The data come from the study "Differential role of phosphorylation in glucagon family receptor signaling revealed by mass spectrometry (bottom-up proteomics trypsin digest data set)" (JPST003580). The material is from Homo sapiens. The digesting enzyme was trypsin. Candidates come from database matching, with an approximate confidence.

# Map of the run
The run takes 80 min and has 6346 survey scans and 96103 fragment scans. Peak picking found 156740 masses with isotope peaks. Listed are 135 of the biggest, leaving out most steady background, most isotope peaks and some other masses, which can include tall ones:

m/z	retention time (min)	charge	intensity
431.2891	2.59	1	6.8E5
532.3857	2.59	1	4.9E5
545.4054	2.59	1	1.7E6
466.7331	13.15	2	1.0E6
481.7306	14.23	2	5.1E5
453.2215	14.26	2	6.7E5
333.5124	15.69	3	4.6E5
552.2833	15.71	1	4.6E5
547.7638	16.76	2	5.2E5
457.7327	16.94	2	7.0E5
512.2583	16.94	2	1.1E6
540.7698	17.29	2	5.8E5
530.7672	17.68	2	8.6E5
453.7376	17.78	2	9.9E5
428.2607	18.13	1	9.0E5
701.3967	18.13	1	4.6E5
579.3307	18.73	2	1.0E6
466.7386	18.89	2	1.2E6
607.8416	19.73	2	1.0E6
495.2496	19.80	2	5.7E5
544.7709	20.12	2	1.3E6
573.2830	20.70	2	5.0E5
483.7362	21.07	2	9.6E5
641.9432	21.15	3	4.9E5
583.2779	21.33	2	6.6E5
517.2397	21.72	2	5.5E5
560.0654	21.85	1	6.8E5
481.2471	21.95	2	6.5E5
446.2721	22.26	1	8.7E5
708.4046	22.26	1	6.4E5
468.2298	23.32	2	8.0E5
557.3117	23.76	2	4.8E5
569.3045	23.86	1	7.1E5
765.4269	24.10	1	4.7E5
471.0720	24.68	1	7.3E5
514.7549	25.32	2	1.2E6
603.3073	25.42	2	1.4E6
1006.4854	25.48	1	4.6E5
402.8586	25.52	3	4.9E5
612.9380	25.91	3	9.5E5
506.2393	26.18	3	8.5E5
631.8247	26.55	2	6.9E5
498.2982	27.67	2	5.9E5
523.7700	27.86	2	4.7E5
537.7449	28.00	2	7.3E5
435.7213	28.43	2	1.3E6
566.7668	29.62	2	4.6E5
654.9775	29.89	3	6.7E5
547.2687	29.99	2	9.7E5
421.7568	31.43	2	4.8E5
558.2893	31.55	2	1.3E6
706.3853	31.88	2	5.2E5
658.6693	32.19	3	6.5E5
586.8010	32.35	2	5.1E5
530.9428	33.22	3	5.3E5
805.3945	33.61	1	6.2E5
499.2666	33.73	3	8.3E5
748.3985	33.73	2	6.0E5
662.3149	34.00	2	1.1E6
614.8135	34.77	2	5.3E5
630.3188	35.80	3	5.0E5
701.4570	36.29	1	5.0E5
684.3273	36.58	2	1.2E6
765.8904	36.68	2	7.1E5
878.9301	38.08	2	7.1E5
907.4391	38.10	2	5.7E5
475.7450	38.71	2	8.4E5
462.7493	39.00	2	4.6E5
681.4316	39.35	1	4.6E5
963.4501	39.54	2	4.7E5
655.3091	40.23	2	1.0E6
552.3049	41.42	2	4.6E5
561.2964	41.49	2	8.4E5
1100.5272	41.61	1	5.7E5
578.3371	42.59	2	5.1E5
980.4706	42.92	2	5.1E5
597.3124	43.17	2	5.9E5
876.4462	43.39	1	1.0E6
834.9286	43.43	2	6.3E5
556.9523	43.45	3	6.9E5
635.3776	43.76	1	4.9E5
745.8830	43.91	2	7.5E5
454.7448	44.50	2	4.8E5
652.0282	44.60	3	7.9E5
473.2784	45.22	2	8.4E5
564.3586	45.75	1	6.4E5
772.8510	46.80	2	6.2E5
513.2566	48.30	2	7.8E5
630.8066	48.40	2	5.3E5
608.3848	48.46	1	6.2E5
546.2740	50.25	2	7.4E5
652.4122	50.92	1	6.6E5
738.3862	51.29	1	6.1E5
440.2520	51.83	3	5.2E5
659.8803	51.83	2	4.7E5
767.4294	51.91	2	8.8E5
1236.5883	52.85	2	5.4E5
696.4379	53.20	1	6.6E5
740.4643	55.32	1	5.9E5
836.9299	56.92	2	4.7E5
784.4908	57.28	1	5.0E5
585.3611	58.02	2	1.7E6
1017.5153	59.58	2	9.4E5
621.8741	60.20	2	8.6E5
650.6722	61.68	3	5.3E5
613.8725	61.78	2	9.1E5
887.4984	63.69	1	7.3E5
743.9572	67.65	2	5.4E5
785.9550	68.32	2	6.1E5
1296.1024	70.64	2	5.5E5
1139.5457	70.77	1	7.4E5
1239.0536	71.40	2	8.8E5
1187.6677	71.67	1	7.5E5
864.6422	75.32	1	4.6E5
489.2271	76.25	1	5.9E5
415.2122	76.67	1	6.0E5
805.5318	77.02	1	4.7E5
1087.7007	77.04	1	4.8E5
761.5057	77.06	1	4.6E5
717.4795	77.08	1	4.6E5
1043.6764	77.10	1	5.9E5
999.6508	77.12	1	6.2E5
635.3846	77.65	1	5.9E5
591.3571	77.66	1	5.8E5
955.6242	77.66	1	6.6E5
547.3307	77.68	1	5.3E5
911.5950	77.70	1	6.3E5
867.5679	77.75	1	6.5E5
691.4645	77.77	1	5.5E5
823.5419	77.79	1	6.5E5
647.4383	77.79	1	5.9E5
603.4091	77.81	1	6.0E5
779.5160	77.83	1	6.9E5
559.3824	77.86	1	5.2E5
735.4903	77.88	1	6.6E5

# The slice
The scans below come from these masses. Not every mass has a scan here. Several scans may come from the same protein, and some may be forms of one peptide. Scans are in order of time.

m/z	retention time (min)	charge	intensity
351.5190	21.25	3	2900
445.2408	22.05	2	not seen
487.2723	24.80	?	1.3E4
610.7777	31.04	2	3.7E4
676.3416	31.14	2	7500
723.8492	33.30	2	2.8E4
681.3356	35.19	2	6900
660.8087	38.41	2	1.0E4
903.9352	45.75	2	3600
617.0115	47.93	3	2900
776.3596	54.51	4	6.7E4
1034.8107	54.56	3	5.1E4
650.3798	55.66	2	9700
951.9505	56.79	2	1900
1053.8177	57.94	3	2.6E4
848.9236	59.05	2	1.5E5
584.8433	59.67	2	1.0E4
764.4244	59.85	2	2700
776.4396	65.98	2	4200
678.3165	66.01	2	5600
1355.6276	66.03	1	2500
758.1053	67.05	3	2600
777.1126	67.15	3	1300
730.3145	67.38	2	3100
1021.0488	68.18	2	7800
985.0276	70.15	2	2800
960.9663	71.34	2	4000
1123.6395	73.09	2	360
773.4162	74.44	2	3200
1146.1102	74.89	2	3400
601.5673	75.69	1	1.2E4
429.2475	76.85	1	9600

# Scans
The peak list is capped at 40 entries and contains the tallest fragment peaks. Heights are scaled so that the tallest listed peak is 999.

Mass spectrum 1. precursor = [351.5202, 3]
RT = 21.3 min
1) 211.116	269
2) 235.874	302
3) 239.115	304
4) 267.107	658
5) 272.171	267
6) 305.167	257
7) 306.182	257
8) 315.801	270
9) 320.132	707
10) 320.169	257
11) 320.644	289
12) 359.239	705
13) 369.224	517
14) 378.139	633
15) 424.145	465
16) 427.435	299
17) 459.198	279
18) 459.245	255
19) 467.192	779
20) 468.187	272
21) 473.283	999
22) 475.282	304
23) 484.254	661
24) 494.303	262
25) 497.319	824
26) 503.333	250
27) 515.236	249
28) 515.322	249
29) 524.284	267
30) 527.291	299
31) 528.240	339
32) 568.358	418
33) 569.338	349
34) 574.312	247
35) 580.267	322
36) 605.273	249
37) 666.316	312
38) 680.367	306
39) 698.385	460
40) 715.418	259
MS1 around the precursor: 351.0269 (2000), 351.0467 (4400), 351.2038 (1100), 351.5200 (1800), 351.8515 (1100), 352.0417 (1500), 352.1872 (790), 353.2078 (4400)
What each peak is:
- y4+, 473.28
- b4+, 467.19
- b3-H2O+, 320.13
- y3+, 359.24
- y6-NH3+, 698.39
- y5-NH3+, 569.34
- b5+, 580.27
- y6+, 715.42
Match: AEHELNLAR
Assignment confidence: 95%
Other possibilities: nothing close
Source protein: NADH dehydrogenase [ubiquinone] 1 alpha subcomplex subunit 5 (NDUFA5, Q16718)

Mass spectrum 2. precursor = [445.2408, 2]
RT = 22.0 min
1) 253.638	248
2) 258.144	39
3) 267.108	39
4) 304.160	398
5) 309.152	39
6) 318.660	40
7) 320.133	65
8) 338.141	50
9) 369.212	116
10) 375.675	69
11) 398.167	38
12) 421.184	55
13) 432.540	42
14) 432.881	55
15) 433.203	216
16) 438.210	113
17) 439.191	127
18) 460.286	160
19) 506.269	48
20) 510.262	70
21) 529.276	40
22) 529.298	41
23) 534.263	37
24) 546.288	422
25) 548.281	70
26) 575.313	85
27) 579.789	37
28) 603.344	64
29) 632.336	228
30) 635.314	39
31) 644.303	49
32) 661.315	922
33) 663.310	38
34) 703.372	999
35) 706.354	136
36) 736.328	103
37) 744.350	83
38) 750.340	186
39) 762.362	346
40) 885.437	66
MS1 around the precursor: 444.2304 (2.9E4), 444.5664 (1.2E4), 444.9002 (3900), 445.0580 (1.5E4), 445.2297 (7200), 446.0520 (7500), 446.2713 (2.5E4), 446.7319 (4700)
What each peak is:
- y7+, 703.37
- y6+, 632.34
- y4+, 460.29
- y5+, 575.31
- b3+, 258.14
Match: SVAGDALTR
Assignment confidence: 98%
Other possibilities: nothing close
Source protein: Stalled ribosome sensor GCN1 (GCN1, Q92616)

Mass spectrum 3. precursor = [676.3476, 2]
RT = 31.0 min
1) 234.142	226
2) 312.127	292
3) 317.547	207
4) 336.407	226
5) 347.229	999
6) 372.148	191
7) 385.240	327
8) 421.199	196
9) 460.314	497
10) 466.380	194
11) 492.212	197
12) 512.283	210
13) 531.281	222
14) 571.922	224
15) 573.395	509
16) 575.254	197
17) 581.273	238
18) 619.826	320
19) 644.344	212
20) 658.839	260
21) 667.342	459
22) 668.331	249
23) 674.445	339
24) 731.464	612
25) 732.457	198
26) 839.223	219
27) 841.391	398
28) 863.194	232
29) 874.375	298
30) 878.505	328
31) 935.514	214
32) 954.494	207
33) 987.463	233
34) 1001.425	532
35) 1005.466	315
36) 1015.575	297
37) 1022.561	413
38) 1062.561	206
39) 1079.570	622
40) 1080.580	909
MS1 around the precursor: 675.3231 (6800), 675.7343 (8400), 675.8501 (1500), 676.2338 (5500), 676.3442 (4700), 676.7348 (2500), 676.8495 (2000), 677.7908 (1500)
What each peak is:
- y3+, 347.23
- y11+, 1079.57
- y7+, 731.46
- y5+, 573.40
- y4+, 460.31
- p-H2O++, 667.34
- y10+, 1022.56
- y6+, 674.45
- y8+, 878.51
- b12+, 1005.47
- b11-H2O+, 874.38
- y11-CH4SO+, 1015.58
- b5-H2O+, 312.13
- b12-H2O+, 987.46
- y2+, 234.14
- y11-H2O++, 531.28
- y9+, 935.51
- p-CH4SO++, 644.34
- y11-NH3+, 1062.56
Match: GGGTGSGM(+15.99)GTLLISK
Assignment confidence: 50%
Other possibilities: GGGTGSGM(+15.99)GTLLLSK (confidence 50%)
Source protein: Tubulin beta chain (TUBB, P07437) (or a close relative)

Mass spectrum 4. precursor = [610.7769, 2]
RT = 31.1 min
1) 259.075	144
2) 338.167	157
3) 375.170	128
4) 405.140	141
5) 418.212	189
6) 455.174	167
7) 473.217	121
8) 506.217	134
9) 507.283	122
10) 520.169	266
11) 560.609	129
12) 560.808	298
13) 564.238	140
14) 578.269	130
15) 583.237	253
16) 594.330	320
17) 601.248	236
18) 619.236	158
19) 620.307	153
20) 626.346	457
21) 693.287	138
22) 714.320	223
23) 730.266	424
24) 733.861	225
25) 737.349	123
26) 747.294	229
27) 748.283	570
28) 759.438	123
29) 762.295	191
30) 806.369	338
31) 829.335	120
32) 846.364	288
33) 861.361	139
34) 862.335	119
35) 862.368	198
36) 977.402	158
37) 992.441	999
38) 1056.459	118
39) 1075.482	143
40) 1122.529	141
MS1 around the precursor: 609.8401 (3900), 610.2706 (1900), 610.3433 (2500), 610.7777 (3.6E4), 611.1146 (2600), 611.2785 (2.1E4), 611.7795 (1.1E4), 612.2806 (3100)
What each peak is:
- y8+, 992.44
- b6+, 748.28
- b6-H2O+, 730.27
- int DEQM(+15.99), 520.17
- b5-H2O+, 583.24
- b5+, 601.25
- b4-H2O+, 455.17
- y5+, 620.31
- b7+, 861.36
- int M(+15.99)LN, 375.17
- b9-H2O+, 1056.46
Match: EVDEQM(+15.99)LNVQ
Assignment confidence: 75%
Other possibilities: other (confidence 25%)
Source protein: Tubulin beta chain (TUBB, P07437) (or a close relative), if the peptide is right

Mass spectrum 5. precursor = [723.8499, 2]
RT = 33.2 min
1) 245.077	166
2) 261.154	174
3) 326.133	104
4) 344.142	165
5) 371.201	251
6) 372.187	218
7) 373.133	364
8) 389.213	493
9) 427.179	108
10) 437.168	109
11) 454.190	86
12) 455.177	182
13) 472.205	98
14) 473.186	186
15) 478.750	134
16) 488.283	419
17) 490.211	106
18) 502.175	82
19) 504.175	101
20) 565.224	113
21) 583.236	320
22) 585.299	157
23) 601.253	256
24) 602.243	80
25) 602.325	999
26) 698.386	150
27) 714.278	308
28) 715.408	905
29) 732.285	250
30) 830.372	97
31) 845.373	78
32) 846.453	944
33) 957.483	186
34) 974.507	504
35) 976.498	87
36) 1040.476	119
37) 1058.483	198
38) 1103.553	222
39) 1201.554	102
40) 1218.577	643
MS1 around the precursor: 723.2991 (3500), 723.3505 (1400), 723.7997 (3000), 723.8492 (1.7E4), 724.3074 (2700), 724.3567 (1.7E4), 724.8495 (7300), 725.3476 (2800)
What each peak is:
- y5+, 602.33
- y7+, 846.45
- y6+, 715.41
- y10+, 1218.58
- y8+, 974.51
- y3+, 389.21
- y4+, 488.28
- int DEQ, 373.13
- b5-H2O+, 583.24
- b6-H2O+, 714.28
- b5+, 601.25
- y3-H2O+, 371.20
- b6+, 732.29
- y9+, 1103.55
- y3-NH3+, 372.19
- b9+, 1058.48
- y8-NH3+, 957.48
- b4+, 473.19
- b4-H2O+, 455.18
- y2+, 261.15
- int DE, 245.08
- b3+, 344.14
- y5-NH3+, 585.30
- y6-NH3+, 698.39
- b9-H2O+, 1040.48
- b3-H2O+, 326.13
- y10-NH3+, 1201.55
- int DEQM, 504.18
- int VDEQ, 472.21
- b7+, 845.37
Match: EVDEQMLNVQNK
Assignment confidence: 99%
Other possibilities: nothing close
Source protein: Tubulin beta chain (TUBB, P07437) (or a close relative)

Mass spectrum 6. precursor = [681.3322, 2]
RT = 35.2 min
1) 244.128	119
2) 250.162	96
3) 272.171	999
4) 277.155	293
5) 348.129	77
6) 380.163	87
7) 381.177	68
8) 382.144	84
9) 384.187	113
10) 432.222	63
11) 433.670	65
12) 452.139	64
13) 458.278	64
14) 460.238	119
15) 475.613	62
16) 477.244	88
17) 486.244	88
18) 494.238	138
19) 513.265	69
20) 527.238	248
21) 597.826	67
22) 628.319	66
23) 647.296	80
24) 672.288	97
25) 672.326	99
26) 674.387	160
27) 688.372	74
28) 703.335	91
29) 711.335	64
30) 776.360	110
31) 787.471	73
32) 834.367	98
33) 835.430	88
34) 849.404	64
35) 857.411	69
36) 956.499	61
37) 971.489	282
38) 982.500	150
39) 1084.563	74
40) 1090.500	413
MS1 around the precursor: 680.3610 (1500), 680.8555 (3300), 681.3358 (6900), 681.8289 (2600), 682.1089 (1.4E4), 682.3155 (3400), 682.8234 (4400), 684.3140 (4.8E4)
What each peak is:
- y2+, 272.17
- b9+, 1090.50
- b4+, 527.24
- y8+, 982.50
- p-H2O++, 672.33
- y7+, 835.43
- b3+, 380.16
- y6+, 688.37
- b7-NH3+, 857.41
Match: (+57.02)-ANHFFTVTDPR
Assignment confidence: 20%
Other possibilities: ANH(+57.02)FFTVTDPR (confidence 15%); other (confidence 65%)
Source protein: Sideroflexin-1 (SFXN1, Q9H9B4), if the peptide is right

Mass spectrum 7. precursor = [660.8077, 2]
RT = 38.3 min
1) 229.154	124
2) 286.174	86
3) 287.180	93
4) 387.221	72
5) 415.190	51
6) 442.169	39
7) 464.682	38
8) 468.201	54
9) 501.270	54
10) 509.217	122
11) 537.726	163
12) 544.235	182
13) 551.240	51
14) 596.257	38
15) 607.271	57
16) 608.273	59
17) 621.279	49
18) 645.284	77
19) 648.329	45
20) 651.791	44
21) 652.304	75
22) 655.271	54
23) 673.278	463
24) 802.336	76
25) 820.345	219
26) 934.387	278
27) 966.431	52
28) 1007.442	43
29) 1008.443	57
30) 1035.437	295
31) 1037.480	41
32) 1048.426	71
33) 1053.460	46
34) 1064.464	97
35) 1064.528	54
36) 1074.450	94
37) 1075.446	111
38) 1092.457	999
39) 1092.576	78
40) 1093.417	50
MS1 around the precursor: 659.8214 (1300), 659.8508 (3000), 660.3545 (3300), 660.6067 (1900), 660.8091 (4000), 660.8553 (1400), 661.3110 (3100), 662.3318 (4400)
What each peak is:
- b9+, 1092.46
- b5+, 673.28
- b8+, 1035.44
- b7+, 934.39
- b6+, 820.35
- b4+, 544.24
- b9-H2O++, 537.73
- y2+, 229.15
- b8-H2O++, 509.22
- b9-H2O+ M+1, 1075.45
- a9+, 1064.46
- b9-H2O+, 1074.45
- y3+, 286.17
- a5+, 645.28
- b6-H2O+, 802.34
- y4+, 387.22
- y5+, 501.27
- b5-H2O+, 655.27
- b3+, 415.19
- y6+, 648.33
- a8+, 1007.44
Match: REEEEFNTGPL
Assignment confidence: 99%
Other possibilities: nothing close
Source protein: Small nuclear ribonucleoprotein Sm D2 (SNRPD2, P62316)

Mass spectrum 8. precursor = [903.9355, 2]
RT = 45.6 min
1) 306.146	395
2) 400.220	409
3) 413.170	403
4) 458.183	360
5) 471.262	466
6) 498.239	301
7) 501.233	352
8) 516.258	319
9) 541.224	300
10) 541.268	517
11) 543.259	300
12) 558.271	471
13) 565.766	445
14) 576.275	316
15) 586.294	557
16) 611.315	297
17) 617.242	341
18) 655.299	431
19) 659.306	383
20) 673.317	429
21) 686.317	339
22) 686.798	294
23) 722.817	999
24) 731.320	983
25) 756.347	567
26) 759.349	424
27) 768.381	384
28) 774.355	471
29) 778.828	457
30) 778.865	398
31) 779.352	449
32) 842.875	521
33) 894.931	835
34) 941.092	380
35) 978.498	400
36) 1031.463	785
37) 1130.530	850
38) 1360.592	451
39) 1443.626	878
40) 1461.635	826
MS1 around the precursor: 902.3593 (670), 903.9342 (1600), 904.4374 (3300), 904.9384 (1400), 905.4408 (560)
What each peak is:
- b14-H2O+, 1443.63
- b11+, 1130.53
- p-H2O++, 894.93
- b14+, 1461.64
- b10+, 1031.46
- b8-H2O+, 756.35
- b6+, 586.29
- b8+, 774.36
- b5+, 471.26
- b13+, 1360.59
- b7-H2O+, 655.30
- b7+, 673.32
- b4+, 400.22
Match: LASQADSTEQVDDTILT
Assignment confidence: 99%
Other possibilities: nothing close
Source protein: Stalled ribosome sensor GCN1 (GCN1, Q92616)

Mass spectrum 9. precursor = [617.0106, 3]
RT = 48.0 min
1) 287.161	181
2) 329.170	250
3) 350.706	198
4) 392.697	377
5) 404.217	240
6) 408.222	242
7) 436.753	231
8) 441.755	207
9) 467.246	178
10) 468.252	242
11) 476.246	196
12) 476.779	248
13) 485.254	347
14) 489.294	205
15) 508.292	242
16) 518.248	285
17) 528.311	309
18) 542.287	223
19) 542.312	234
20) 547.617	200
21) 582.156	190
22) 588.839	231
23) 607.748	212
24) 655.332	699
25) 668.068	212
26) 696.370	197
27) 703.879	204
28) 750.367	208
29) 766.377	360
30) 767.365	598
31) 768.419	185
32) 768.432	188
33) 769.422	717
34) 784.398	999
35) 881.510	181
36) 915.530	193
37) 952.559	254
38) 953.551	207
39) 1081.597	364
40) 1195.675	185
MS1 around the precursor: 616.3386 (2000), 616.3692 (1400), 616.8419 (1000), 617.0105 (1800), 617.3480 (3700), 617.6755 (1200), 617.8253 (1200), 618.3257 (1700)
What each peak is: -
Match: not identified

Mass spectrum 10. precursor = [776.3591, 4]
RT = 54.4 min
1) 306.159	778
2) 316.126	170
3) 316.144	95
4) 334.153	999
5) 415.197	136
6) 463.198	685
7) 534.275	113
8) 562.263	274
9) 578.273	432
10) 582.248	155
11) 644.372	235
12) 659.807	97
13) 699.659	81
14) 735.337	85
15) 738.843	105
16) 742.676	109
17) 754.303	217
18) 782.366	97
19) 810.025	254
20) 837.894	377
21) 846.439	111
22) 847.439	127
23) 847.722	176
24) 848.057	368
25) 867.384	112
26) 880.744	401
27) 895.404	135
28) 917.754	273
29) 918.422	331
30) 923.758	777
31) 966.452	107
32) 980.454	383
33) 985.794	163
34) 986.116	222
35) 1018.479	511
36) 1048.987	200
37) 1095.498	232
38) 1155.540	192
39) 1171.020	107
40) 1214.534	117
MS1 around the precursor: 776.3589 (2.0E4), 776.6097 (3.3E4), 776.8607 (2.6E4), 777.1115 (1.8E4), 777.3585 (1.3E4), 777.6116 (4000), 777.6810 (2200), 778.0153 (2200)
What each peak is:
- b2+, 334.15
- a2+, 306.16
- y25+++, 923.76
- b3+, 463.20
- y9+, 1018.48
- y10++, 578.27
- y24+++, 880.74
- y18++, 980.45
- y15++, 837.89
- y23+++ M+1, 848.06
- b4+, 562.26
- y22+++, 810.03
- y5+, 644.37
- y19++, 1048.99
- y10+, 1155.54
- y23+++, 847.72
- y26+++, 985.79
- int WEV, 415.20
- y16++, 895.40
- y22++, 1214.53
- a4+, 534.28
- y7+, 846.44
- y20+++, 742.68
- y21++, 1171.02
- y13++, 738.84
- y11++, 659.81
- b2-H2O+, 316.14
- y19+++, 699.66
Match: FWEVISDEHGIDPTGTYHGDSDLQLDR
Assignment confidence: 99%
Other possibilities: nothing close
Source protein: Tubulin beta chain (TUBB, P07437)

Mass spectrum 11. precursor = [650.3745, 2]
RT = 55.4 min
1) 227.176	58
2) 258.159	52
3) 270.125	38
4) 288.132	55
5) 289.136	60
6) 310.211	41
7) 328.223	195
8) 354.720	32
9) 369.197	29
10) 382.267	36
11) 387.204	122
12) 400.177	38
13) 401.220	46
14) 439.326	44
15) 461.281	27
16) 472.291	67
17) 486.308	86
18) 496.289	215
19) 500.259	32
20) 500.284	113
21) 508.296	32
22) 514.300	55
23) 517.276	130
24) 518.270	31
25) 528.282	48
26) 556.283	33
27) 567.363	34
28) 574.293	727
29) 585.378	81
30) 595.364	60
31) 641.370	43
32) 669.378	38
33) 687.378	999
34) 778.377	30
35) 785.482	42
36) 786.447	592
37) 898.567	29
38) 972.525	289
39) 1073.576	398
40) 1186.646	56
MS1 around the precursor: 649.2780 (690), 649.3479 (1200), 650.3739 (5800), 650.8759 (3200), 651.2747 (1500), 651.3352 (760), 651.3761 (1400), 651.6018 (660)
What each peak is:
- y7+, 687.38
- y6+, 574.29
- y8+, 786.45
- y10+, 1073.58
- y9+, 972.53
- b4-H2O+, 496.29
- b3+, 328.22
- y5+, 517.28
- int TWV, 387.20
- int LTWV, 500.28
- a4+, 486.31
- b5-H2O+, 595.36
- b2+, 227.18
- y11+, 1186.65
- b4+, 514.30
- int TW, 288.13
- y10-H2O++, 528.28
- int LTW, 401.22
- p-H2O++, 641.37
- b3-H2O+, 310.21
- y7-H2O+, 669.38
- int TW-H2O, 270.13
- y6-H2O+, 556.28
Match: LLTWVIGTGSPR
Assignment confidence: 99%
Other possibilities: nothing close
Source protein: Stalled ribosome sensor GCN1 (GCN1, Q92616)

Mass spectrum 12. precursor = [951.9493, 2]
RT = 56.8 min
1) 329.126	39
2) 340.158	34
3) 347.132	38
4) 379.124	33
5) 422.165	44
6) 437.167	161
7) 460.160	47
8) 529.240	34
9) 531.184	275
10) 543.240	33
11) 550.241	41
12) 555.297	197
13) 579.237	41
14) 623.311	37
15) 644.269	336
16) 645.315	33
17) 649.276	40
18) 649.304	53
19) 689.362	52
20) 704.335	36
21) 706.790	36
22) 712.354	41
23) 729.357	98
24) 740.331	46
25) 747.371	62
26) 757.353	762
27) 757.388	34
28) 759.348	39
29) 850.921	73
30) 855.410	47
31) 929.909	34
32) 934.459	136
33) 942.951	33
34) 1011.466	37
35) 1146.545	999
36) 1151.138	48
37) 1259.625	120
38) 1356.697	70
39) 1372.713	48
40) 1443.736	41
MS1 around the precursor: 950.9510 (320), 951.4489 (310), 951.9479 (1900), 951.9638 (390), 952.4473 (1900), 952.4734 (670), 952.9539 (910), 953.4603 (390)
What each peak is:
- y10+, 1146.55
- b7+, 757.35
- b6+, 644.27
- b5+, 531.18
- int PC(+57.02)ALL, 555.30
- y8+, 934.46
- y11+, 1259.63
- a7+, 729.36
- y15++, 850.92
- y5-H2O+, 649.30
- y12+, 1372.71
- y13+, 1443.74
- int PC(+57.02)A, 329.13
- p-H2O++, 942.95
Match: SDPC(+57.02)ALLPDPAVEESFR
Assignment confidence: 90%
Other possibilities: nothing close
Source protein: CREB-regulated transcription coactivator 2 (CRTC2, Q53ET0)

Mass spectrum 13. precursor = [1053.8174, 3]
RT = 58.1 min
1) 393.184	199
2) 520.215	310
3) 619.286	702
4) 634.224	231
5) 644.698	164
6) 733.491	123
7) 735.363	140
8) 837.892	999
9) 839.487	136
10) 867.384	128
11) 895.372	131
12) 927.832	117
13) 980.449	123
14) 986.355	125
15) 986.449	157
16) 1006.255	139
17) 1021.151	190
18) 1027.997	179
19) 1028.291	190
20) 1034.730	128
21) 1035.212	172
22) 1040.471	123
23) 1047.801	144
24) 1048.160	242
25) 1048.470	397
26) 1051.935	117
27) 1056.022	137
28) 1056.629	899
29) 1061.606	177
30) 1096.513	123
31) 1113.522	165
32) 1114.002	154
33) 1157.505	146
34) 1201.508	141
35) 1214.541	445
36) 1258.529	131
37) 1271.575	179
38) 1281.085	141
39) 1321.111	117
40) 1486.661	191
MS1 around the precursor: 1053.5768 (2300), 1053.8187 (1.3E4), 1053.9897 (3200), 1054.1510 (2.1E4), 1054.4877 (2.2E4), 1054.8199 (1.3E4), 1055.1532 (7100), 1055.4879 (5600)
What each peak is:
- y15++, 837.89
- b4+, 619.29
- y22++, 1214.54
- b3+, 520.22
- y20++, 1113.52
- b20++, 1157.51
- p-H2O+++, 1047.80
- b22++, 1258.53
- y18++, 980.45
- y19-NH3++, 1040.47
Match: (+57.02)-FWEVISDEHGIDPTGTYHGDSDLQLDR
Assignment confidence: 35%
Other possibilities: other (confidence 65%)
Source protein: Tubulin beta chain (TUBB, P07437), if the peptide is right

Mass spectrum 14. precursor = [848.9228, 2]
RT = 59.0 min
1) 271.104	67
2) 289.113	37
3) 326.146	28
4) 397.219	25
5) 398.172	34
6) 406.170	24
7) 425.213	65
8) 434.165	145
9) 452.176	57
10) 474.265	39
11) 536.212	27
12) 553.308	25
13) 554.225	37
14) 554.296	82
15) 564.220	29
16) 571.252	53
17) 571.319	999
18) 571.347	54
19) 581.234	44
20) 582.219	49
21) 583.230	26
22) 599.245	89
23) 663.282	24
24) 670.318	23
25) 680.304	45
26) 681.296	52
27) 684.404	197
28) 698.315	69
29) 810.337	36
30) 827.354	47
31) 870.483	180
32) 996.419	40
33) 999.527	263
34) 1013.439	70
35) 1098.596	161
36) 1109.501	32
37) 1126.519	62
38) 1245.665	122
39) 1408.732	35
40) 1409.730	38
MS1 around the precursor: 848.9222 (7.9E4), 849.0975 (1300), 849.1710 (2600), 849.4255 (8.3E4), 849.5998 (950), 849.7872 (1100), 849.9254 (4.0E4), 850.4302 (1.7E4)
What each peak is:
- y5+, 571.32
- y8+, 999.53
- y6+, 684.40
- y7+, 870.48
- y9+, 1098.60
- b4-H2O+, 434.17
- y10+, 1245.67
- b5+, 599.25
- y5-NH3+, 554.30
- b8+, 1013.44
- b6+, 698.32
- b3-H2O+, 271.10
- int PNNV, 425.21
- b9+, 1126.52
- b4+, 452.18
- a5+, 571.25
- b6-NH3+, 681.30
- b5-NH3+, 582.22
- b7+, 827.35
- b6-H2O+, 680.30
- b5-H2O+, 581.23
- b8-NH3+, 996.42
- y4+, 474.27
- y11+ M+1, 1409.73
- b3+, 289.11
- b7-NH3+, 810.34
- y11+, 1408.73
- int SYF, 398.17
- b9-NH3+, 1109.50
- int PNN, 326.15
- a6+, 670.32
Match: NSSYFVEWIPNNVK
Assignment confidence: 99%
Other possibilities: nothing close
Source protein: Tubulin beta chain (TUBB, P07437) (or a close relative)

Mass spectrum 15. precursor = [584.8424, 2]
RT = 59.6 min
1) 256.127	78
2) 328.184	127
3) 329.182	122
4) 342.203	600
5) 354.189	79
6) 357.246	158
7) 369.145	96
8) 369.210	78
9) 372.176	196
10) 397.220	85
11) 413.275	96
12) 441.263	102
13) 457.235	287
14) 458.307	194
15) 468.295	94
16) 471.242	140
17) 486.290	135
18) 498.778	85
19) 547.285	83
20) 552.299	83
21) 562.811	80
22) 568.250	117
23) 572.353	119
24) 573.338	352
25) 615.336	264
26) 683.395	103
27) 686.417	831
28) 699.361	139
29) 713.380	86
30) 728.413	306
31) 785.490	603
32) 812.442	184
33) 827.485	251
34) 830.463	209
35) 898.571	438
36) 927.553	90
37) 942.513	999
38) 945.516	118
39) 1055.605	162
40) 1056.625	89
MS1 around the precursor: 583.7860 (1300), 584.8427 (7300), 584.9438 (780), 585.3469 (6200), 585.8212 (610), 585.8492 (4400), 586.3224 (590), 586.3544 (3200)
What each peak is:
- y8+, 942.51
- b3+, 342.20
- y6+, 728.41
- y5+, 615.34
- y7+, 827.49
- int LEE, 372.18
- b7+, 812.44
- y9+, 1055.61
- y3+, 357.25
- int VLEE, 471.24
- y4+, 486.29
- int LDV, 328.18
- b6+, 683.40
- b4+, 441.26
- a4+, 413.28
Match: ILDVLEEIPK
Assignment confidence: 99%
Other possibilities: nothing close
Source protein: NADH dehydrogenase [ubiquinone] 1 alpha subcomplex subunit 5 (NDUFA5, Q16718)

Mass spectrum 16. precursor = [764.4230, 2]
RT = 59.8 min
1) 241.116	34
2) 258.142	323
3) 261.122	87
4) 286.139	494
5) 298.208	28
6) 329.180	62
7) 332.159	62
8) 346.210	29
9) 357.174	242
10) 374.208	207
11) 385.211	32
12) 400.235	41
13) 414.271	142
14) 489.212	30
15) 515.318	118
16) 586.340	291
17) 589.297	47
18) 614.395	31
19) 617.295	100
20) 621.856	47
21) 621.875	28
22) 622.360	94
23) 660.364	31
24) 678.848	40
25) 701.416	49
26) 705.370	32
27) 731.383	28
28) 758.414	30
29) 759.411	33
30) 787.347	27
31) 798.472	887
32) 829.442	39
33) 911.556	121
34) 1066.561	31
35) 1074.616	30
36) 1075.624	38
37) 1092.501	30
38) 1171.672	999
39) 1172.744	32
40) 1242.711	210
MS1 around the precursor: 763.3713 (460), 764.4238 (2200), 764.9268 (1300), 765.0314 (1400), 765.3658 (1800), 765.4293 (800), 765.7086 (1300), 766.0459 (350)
What each peak is:
- y11+, 1171.67
- y8+, 798.47
- b2+, 286.14
- a2+, 258.14
- y11++, 586.34
- b3+, 357.17
- y12+, 1242.71
- int PYL, 374.21
- y4+, 414.27
- y9+, 911.56
- y5+, 515.32
- b5+, 617.30
- int PY, 261.12
- int APY, 332.16
- a3+, 329.18
- y7+, 701.42
- a5+, 589.30
- y12++, 621.86
- y10+ M+1, 1075.62
- int PSVT, 385.21
- y6+, 614.40
- y10+, 1074.62
Match: (+57.02)-DLAPYLPSVTPGLK
Assignment confidence: 70%
Other possibilities: other (confidence 30%)
Source protein: Stalled ribosome sensor GCN1 (GCN1, Q92616), if the peptide is right

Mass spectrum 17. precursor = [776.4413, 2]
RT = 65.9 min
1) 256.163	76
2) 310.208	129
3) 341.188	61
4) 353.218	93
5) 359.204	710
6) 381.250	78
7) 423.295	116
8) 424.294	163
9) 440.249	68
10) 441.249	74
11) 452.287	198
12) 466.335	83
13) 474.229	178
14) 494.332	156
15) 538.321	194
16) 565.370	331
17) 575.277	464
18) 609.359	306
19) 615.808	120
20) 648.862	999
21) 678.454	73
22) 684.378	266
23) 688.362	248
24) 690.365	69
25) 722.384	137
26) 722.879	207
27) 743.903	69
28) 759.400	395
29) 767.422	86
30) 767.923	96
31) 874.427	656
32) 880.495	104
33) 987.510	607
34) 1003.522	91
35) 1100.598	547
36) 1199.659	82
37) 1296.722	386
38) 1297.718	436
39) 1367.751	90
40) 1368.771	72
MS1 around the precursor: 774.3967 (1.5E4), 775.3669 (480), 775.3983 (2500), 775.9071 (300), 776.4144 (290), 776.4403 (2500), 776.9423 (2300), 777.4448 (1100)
What each peak is:
- y12++, 648.86
- y3+, 359.20
- y8+, 874.43
- y9+, 987.51
- y10+, 1100.60
- y5+, 575.28
- y12+ M+1, 1297.72
- y7+, 759.40
- y12+, 1296.72
- b6+, 565.37
- int PVLLDA, 609.36
- y13++, 684.38
- y6+, 688.36
- b5+, 452.29
- int PVLLD, 538.32
- y4+, 474.23
- a5+, 424.29
- int PVLL, 423.30
- p-NH3++, 767.92
- b4+, 353.22
- y13+, 1367.75
- y11+, 1199.66
- int IAPV, 381.25
- b3+, 256.16
- b7+, 678.45
Match: AIAPVLLDALTDPSR
Assignment confidence: 99%
Other possibilities: nothing close
Source protein: Stalled ribosome sensor GCN1 (GCN1, Q92616)

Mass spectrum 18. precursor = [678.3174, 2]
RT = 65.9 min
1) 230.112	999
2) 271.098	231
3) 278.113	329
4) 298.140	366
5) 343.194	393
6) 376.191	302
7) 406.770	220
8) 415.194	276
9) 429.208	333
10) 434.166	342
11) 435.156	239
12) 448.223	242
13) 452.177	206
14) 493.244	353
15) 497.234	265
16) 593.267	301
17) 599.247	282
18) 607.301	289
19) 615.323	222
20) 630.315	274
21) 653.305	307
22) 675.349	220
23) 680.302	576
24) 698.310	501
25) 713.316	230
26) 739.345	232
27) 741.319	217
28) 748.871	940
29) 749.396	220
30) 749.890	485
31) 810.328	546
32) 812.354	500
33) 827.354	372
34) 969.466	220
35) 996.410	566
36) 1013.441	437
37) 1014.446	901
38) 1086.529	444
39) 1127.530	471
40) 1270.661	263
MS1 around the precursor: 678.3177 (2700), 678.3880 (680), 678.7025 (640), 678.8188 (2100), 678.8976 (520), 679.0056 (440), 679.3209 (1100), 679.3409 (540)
Compared with scan 14, this peptide measures about 341.21 Da lighter. Recurring here: scan 14's b4+, b5+, b6+, b7+ and b8+. Shifted by that mass: scan 14's y5+ to 230.11 (y2+ here), y6+ to 343.19 (y3+ here).
What each peak is:
- y2+, 230.11
- b6-H2O+, 680.30
- b8-NH3+, 996.41
- b7-NH3+, 810.33
- b6+, 698.31
- b8+, 1013.44
- y3+, 343.19
- b7+, 827.35
- b4-H2O+, 434.17
- int EWI, 429.21
- b5+, 599.25
- int VEW, 415.19
- int SYFV, 497.23
- b4-NH3+, 435.16
- b4+, 452.18
Match: NSSYFVEWIPN
Assignment confidence: 99%
Other possibilities: nothing close
Source protein: Tubulin beta chain (TUBB, P07437) (or a close relative)

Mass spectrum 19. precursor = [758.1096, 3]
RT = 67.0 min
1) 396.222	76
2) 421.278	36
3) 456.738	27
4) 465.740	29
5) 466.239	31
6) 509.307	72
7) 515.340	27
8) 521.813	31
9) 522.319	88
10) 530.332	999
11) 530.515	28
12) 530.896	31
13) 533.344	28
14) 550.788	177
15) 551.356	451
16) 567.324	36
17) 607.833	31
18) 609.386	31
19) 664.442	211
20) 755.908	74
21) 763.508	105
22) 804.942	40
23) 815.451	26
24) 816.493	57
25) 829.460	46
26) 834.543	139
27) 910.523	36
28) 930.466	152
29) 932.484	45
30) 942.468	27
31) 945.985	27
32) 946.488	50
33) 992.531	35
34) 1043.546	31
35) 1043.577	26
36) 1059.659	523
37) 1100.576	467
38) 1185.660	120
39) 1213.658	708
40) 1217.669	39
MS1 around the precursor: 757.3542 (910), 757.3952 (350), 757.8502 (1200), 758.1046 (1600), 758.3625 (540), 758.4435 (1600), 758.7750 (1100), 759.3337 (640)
What each peak is:
- y10++, 530.33
- b11+, 1213.66
- y10+, 1059.66
- b10+, 1100.58
- y5+, 551.36
- y6+, 664.44
- b10++, 550.79
- b8+, 930.47
- y8+, 834.54
- a11+, 1185.66
- y7+, 763.51
- int GIPQ, 396.22
- int PQAVL, 509.31
- b15++, 804.94
- int LPPL, 421.28
- b5+, 567.32
- y10-NH3++, 521.81
- b8++ M+1, 466.24
- b9+, 1043.55
- b8++, 465.74
- b8-H2O++, 456.74
- b7+, 815.45
Match: RPLEATFDLGIPQAVLPPLPK
Assignment confidence: 99%
Other possibilities: nothing close
Source protein: Muscleblind-like protein 1 (MBNL1, Q9NR56)

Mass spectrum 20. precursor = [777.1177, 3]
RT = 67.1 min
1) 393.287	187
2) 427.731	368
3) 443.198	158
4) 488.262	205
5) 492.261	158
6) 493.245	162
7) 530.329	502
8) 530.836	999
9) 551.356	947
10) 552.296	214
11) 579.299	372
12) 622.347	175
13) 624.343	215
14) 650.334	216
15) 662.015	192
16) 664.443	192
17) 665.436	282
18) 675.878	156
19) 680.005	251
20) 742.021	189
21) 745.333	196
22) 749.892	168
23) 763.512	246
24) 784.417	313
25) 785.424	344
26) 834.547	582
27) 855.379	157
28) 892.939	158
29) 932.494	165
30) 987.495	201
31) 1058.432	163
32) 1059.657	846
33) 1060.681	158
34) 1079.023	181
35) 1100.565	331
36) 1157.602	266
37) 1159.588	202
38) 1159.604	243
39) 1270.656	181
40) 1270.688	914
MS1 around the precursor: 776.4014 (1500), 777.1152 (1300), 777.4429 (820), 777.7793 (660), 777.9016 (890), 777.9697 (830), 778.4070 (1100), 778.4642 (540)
What each peak is: -
Match: none found

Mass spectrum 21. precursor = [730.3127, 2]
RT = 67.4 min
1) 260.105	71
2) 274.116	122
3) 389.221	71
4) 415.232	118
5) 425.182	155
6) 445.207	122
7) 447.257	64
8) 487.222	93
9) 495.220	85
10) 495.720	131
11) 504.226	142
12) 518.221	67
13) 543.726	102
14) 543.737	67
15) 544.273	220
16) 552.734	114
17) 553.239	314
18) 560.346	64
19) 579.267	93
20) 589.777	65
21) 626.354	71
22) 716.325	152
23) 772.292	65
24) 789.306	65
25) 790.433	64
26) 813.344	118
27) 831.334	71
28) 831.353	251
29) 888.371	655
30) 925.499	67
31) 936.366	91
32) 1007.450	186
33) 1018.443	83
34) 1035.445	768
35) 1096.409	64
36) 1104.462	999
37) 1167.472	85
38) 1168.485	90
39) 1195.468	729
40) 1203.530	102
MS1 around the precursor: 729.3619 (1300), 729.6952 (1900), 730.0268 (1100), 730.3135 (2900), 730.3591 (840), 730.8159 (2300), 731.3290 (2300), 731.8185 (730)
What each peak is:
- b10+, 1035.45
- b11+, 1195.47
- b9+, 888.37
- b8+, 831.35
- b5+, 544.27
- a10+, 1007.45
- y3+, 425.18
- b7+, 716.33
- int PAFE, 445.21
- b4+, 415.23
- b8-H2O+, 813.34
- a11+ M+1, 1168.49
- a11+, 1167.47
- int C(+57.02)V, 260.11
Match: VPAFEGDDGFC(+57.02)VF
Assignment confidence: 98%
Other possibilities: nothing close
Source protein: Elongation factor 1-gamma (EEF1G, P26641)

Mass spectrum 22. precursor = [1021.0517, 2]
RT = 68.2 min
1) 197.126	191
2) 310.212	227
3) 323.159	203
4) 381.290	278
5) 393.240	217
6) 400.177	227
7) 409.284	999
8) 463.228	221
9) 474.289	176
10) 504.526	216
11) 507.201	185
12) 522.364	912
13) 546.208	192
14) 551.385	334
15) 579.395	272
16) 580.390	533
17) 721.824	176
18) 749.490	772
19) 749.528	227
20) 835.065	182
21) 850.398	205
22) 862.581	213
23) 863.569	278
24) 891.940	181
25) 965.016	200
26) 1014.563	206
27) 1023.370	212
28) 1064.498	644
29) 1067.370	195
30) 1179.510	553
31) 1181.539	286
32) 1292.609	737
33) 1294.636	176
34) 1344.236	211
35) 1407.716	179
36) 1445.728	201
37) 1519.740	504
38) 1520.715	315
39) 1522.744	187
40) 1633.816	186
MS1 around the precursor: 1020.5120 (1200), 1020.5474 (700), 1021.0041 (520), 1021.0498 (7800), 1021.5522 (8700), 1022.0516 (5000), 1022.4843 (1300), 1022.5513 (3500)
What each peak is:
- b4+, 409.28
- b5+, 522.36
- b8+, 749.49
- y11+, 1292.61
- y9+, 1064.50
- y10+, 1179.51
- y14+, 1519.74
- a4+, 381.29
- b6+, 579.40
- b3+, 310.21
- b9+, 862.58
- y7+, 850.40
- y4+, 474.29
Match: LPVVIGGLLDVDC(+57.02)SEDVIK
Assignment confidence: 99%
Other possibilities: nothing close
Source protein: Clathrin heavy chain 1 (CLTC, Q00610)

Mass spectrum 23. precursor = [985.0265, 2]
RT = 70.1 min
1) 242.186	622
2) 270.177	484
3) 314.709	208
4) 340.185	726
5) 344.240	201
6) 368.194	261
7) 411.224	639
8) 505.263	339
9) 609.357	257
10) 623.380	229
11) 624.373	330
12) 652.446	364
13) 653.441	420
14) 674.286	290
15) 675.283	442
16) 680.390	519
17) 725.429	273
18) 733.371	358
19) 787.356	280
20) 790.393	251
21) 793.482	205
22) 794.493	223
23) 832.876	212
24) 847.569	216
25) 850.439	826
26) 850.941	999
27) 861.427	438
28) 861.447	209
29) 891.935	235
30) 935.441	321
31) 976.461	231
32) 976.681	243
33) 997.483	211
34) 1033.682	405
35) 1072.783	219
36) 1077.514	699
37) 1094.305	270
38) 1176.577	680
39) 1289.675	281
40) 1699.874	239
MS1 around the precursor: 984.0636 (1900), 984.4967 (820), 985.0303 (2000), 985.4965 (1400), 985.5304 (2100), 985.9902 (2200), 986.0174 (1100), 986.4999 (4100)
What each peak is:
- y17++ M+1, 850.94
- y17++, 850.44
- int PLE, 340.19
- y11+, 1077.51
- y12+, 1176.58
- int PLEA, 411.22
- a2+, 242.19
- b6+, 680.39
- b2+, 270.18
- y9+, 861.43
- y7+, 733.37
- y5+, 505.26
- y13+, 1289.68
- b5+, 609.36
- y8+, 790.39
- y17+, 1699.87
- y10+, 976.46
- int PLEALV, 623.38
- b7+, 793.48
Match: (+57.02)-VLPLEALVTDAGEVTEAGK
Assignment confidence: 70%
Other possibilities: other (confidence 30%)
Source protein: Stalled ribosome sensor GCN1 (GCN1, Q92616), if the peptide is right

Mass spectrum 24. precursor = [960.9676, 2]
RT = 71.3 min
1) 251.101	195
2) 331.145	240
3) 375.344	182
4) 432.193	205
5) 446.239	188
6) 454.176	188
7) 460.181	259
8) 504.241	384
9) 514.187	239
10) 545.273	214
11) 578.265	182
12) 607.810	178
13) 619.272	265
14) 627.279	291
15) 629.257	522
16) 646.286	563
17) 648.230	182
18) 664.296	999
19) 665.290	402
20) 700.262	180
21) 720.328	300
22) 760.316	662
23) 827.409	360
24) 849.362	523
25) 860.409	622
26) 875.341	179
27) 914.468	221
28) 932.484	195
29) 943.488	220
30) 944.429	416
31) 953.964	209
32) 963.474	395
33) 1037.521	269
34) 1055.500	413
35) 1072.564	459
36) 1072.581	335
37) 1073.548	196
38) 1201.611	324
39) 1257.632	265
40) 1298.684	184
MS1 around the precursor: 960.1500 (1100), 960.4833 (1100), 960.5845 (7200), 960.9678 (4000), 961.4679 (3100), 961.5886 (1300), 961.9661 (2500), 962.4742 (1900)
What each peak is:
- b6+, 664.30
- b8+, 860.41
- b6-H2O+, 646.29
- y7+, 849.36
- b10+, 1072.56
- y8-H2O+, 944.43
- y4+, 504.24
- b11+, 1201.61
- y6+, 720.33
- y11+, 1257.63
- int SWDA, 460.18
Match: LFNDSSPVVLEESWDAL
Assignment confidence: 80%
Other possibilities: other (confidence 20%)
Source protein: Stalled ribosome sensor GCN1 (GCN1, Q92616), if the peptide is right

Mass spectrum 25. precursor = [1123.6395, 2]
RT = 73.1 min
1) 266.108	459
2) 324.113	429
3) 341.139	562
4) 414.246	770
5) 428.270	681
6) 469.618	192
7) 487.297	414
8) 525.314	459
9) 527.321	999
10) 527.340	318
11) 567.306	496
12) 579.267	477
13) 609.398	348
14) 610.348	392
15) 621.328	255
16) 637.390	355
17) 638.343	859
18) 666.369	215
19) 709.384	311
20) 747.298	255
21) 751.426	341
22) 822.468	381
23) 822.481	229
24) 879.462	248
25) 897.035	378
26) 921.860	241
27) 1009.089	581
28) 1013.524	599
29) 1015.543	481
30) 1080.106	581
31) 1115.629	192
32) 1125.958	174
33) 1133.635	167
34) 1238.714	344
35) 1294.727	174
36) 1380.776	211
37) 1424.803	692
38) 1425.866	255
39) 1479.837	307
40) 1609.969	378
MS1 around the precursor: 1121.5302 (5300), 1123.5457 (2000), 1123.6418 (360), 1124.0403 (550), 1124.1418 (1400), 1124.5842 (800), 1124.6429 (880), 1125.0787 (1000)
What each peak is:
- b6+, 638.34
- y13+, 1424.80
- y19-H2O++, 1009.09
- b3+, 341.14
- b5+, 567.31
- b3-NH3+, 324.11
- y4+, 487.30
- a6+, 610.35
- b8+, 822.47
- y17++, 897.04
- int PEILAI, 637.39
- b7+, 751.43
- b6-NH3+, 621.33
Match: NPEILAIAPVLLDALTDPSRK
Assignment confidence: 90%
Other possibilities: nothing close
Source protein: Stalled ribosome sensor GCN1 (GCN1, Q92616)

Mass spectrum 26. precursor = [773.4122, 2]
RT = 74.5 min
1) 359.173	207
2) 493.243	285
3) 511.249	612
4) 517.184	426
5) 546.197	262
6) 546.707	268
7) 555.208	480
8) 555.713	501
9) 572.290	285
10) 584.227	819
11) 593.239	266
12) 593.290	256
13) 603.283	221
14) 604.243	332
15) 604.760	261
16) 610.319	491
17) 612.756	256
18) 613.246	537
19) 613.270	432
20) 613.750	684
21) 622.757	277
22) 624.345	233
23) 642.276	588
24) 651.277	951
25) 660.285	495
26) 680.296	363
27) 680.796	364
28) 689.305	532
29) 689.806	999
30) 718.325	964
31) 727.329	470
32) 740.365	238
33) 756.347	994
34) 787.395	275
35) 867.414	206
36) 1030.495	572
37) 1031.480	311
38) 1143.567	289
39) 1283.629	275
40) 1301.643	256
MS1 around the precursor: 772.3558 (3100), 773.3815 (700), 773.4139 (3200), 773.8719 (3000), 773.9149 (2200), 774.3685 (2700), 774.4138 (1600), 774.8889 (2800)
What each peak is:
- b5+, 511.25
- b9+, 1030.50
- b6+, 610.32
- b10+, 1143.57
- b5-H2O+, 493.24
- b12-H2O+, 1283.63
- b6-NH3+, 593.29
- b12+, 1301.64
- b8+, 867.41
Match: ENPGLVEQYLSAIL
Assignment confidence: 90%
Other possibilities: nothing close
Source protein: Stalled ribosome sensor GCN1 (GCN1, Q92616)

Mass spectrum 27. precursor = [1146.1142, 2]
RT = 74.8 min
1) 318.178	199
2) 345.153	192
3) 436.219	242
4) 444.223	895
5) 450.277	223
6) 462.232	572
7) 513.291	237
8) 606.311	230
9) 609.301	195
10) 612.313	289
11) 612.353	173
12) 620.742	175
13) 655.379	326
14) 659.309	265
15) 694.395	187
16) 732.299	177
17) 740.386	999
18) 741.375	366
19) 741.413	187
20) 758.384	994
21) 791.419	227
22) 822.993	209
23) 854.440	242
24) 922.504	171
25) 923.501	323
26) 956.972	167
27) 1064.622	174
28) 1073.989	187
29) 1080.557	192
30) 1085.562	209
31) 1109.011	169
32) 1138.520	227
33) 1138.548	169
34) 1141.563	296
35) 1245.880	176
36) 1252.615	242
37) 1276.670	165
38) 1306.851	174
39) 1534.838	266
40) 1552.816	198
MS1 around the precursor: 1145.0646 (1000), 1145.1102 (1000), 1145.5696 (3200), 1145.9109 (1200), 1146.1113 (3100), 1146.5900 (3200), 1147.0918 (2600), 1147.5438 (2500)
What each peak is:
- y6+, 740.39
- b7+, 758.38
- b4-H2O+, 444.22
- b4+, 462.23
- b11+, 1141.56
- b6-H2O+, 612.31
- int FGI, 318.18
- b3-H2O+, 345.15
Match: FQSVPAQPGQTSPLLQYFGIL
Assignment confidence: 60%
Other possibilities: other (confidence 40%)
Source protein: Clathrin heavy chain 1 (CLTC, Q00610), if the peptide is right

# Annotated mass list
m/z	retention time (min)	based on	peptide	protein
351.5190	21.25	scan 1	AEHELNLAR	NDUFA5
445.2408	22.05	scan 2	SVAGDALTR	GCN1
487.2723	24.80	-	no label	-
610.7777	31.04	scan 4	EVDEQM(+15.99)LNVQ (uncertain)	TUBB (or a close relative), if the peptide is right
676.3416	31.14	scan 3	GGGTGSGM(+15.99)GTLLISK (I or L uncertain)	TUBB (or a close relative)
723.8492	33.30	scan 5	EVDEQMLNVQNK	TUBB (or a close relative)
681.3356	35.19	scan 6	(+57.02)-ANHFFTVTDPR (only a guess)	SFXN1, if the peptide is right
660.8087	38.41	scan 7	REEEEFNTGPL	SNRPD2
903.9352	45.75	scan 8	LASQADSTEQVDDTILT	GCN1
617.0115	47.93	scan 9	no label	-
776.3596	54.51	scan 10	FWEVISDEHGIDPTGTYHGDSDLQLDR	TUBB
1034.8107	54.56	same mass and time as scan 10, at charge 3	FWEVISDEHGIDPTGTYHGDSDLQLDR	TUBB
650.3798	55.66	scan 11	LLTWVIGTGSPR	GCN1
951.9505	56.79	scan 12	SDPC(+57.02)ALLPDPAVEESFR	CRTC2
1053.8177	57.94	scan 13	(+57.02)-FWEVISDEHGIDPTGTYHGDSDLQLDR (only a guess)	TUBB, if the peptide is right
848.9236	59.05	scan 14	NSSYFVEWIPNNVK	TUBB (or a close relative)
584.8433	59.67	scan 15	ILDVLEEIPK	NDUFA5
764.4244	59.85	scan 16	(+57.02)-DLAPYLPSVTPGLK (uncertain)	GCN1, if the peptide is right
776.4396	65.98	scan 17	AIAPVLLDALTDPSR	GCN1
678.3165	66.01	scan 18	NSSYFVEWIPN	TUBB (or a close relative)
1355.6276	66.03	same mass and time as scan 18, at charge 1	NSSYFVEWIPN	TUBB (or a close relative)
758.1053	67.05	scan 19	RPLEATFDLGIPQAVLPPLPK	MBNL1
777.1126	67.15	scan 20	no label	-
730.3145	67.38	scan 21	VPAFEGDDGFC(+57.02)VF	EEF1G
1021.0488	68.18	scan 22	LPVVIGGLLDVDC(+57.02)SEDVIK	CLTC
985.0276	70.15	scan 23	(+57.02)-VLPLEALVTDAGEVTEAGK (uncertain)	GCN1, if the peptide is right
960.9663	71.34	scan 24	LFNDSSPVVLEESWDAL (uncertain)	GCN1, if the peptide is right
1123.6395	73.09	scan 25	NPEILAIAPVLLDALTDPSRK	GCN1
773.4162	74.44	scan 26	ENPGLVEQYLSAIL	GCN1
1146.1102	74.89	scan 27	FQSVPAQPGQTSPLLQYFGIL (uncertain)	CLTC, if the peptide is right
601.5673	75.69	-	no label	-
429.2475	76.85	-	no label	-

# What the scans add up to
- Scans 1 and 15: 2 peptides of NADH dehydrogenase [ubiquinone] 1 alpha subcomplex subunit 5 (NDUFA5, Q16718). These scans cover residues 31-40 and 84-92 of its 116 residues.
- Scans 2, 8, 11, 17, 25 and 26: 6 peptides of Stalled ribosome sensor GCN1 (GCN1, Q92616). These scans cover residues 175-188, 1043-1054, 1571-1591, 2099-2107 and 2655-2671 of its 2671 residues. Scans 16, 23 and 24 may belong here too.
- Scans 3, 5, 10, 14 and 18: 5 peptides of Tubulin beta chain (TUBB, P07437). These scans cover residues 20-46, 140-154 and 325-350 of its 444 residues. 4 of the peptides could also come from a close relative. Scans 4 and 13 may belong here too.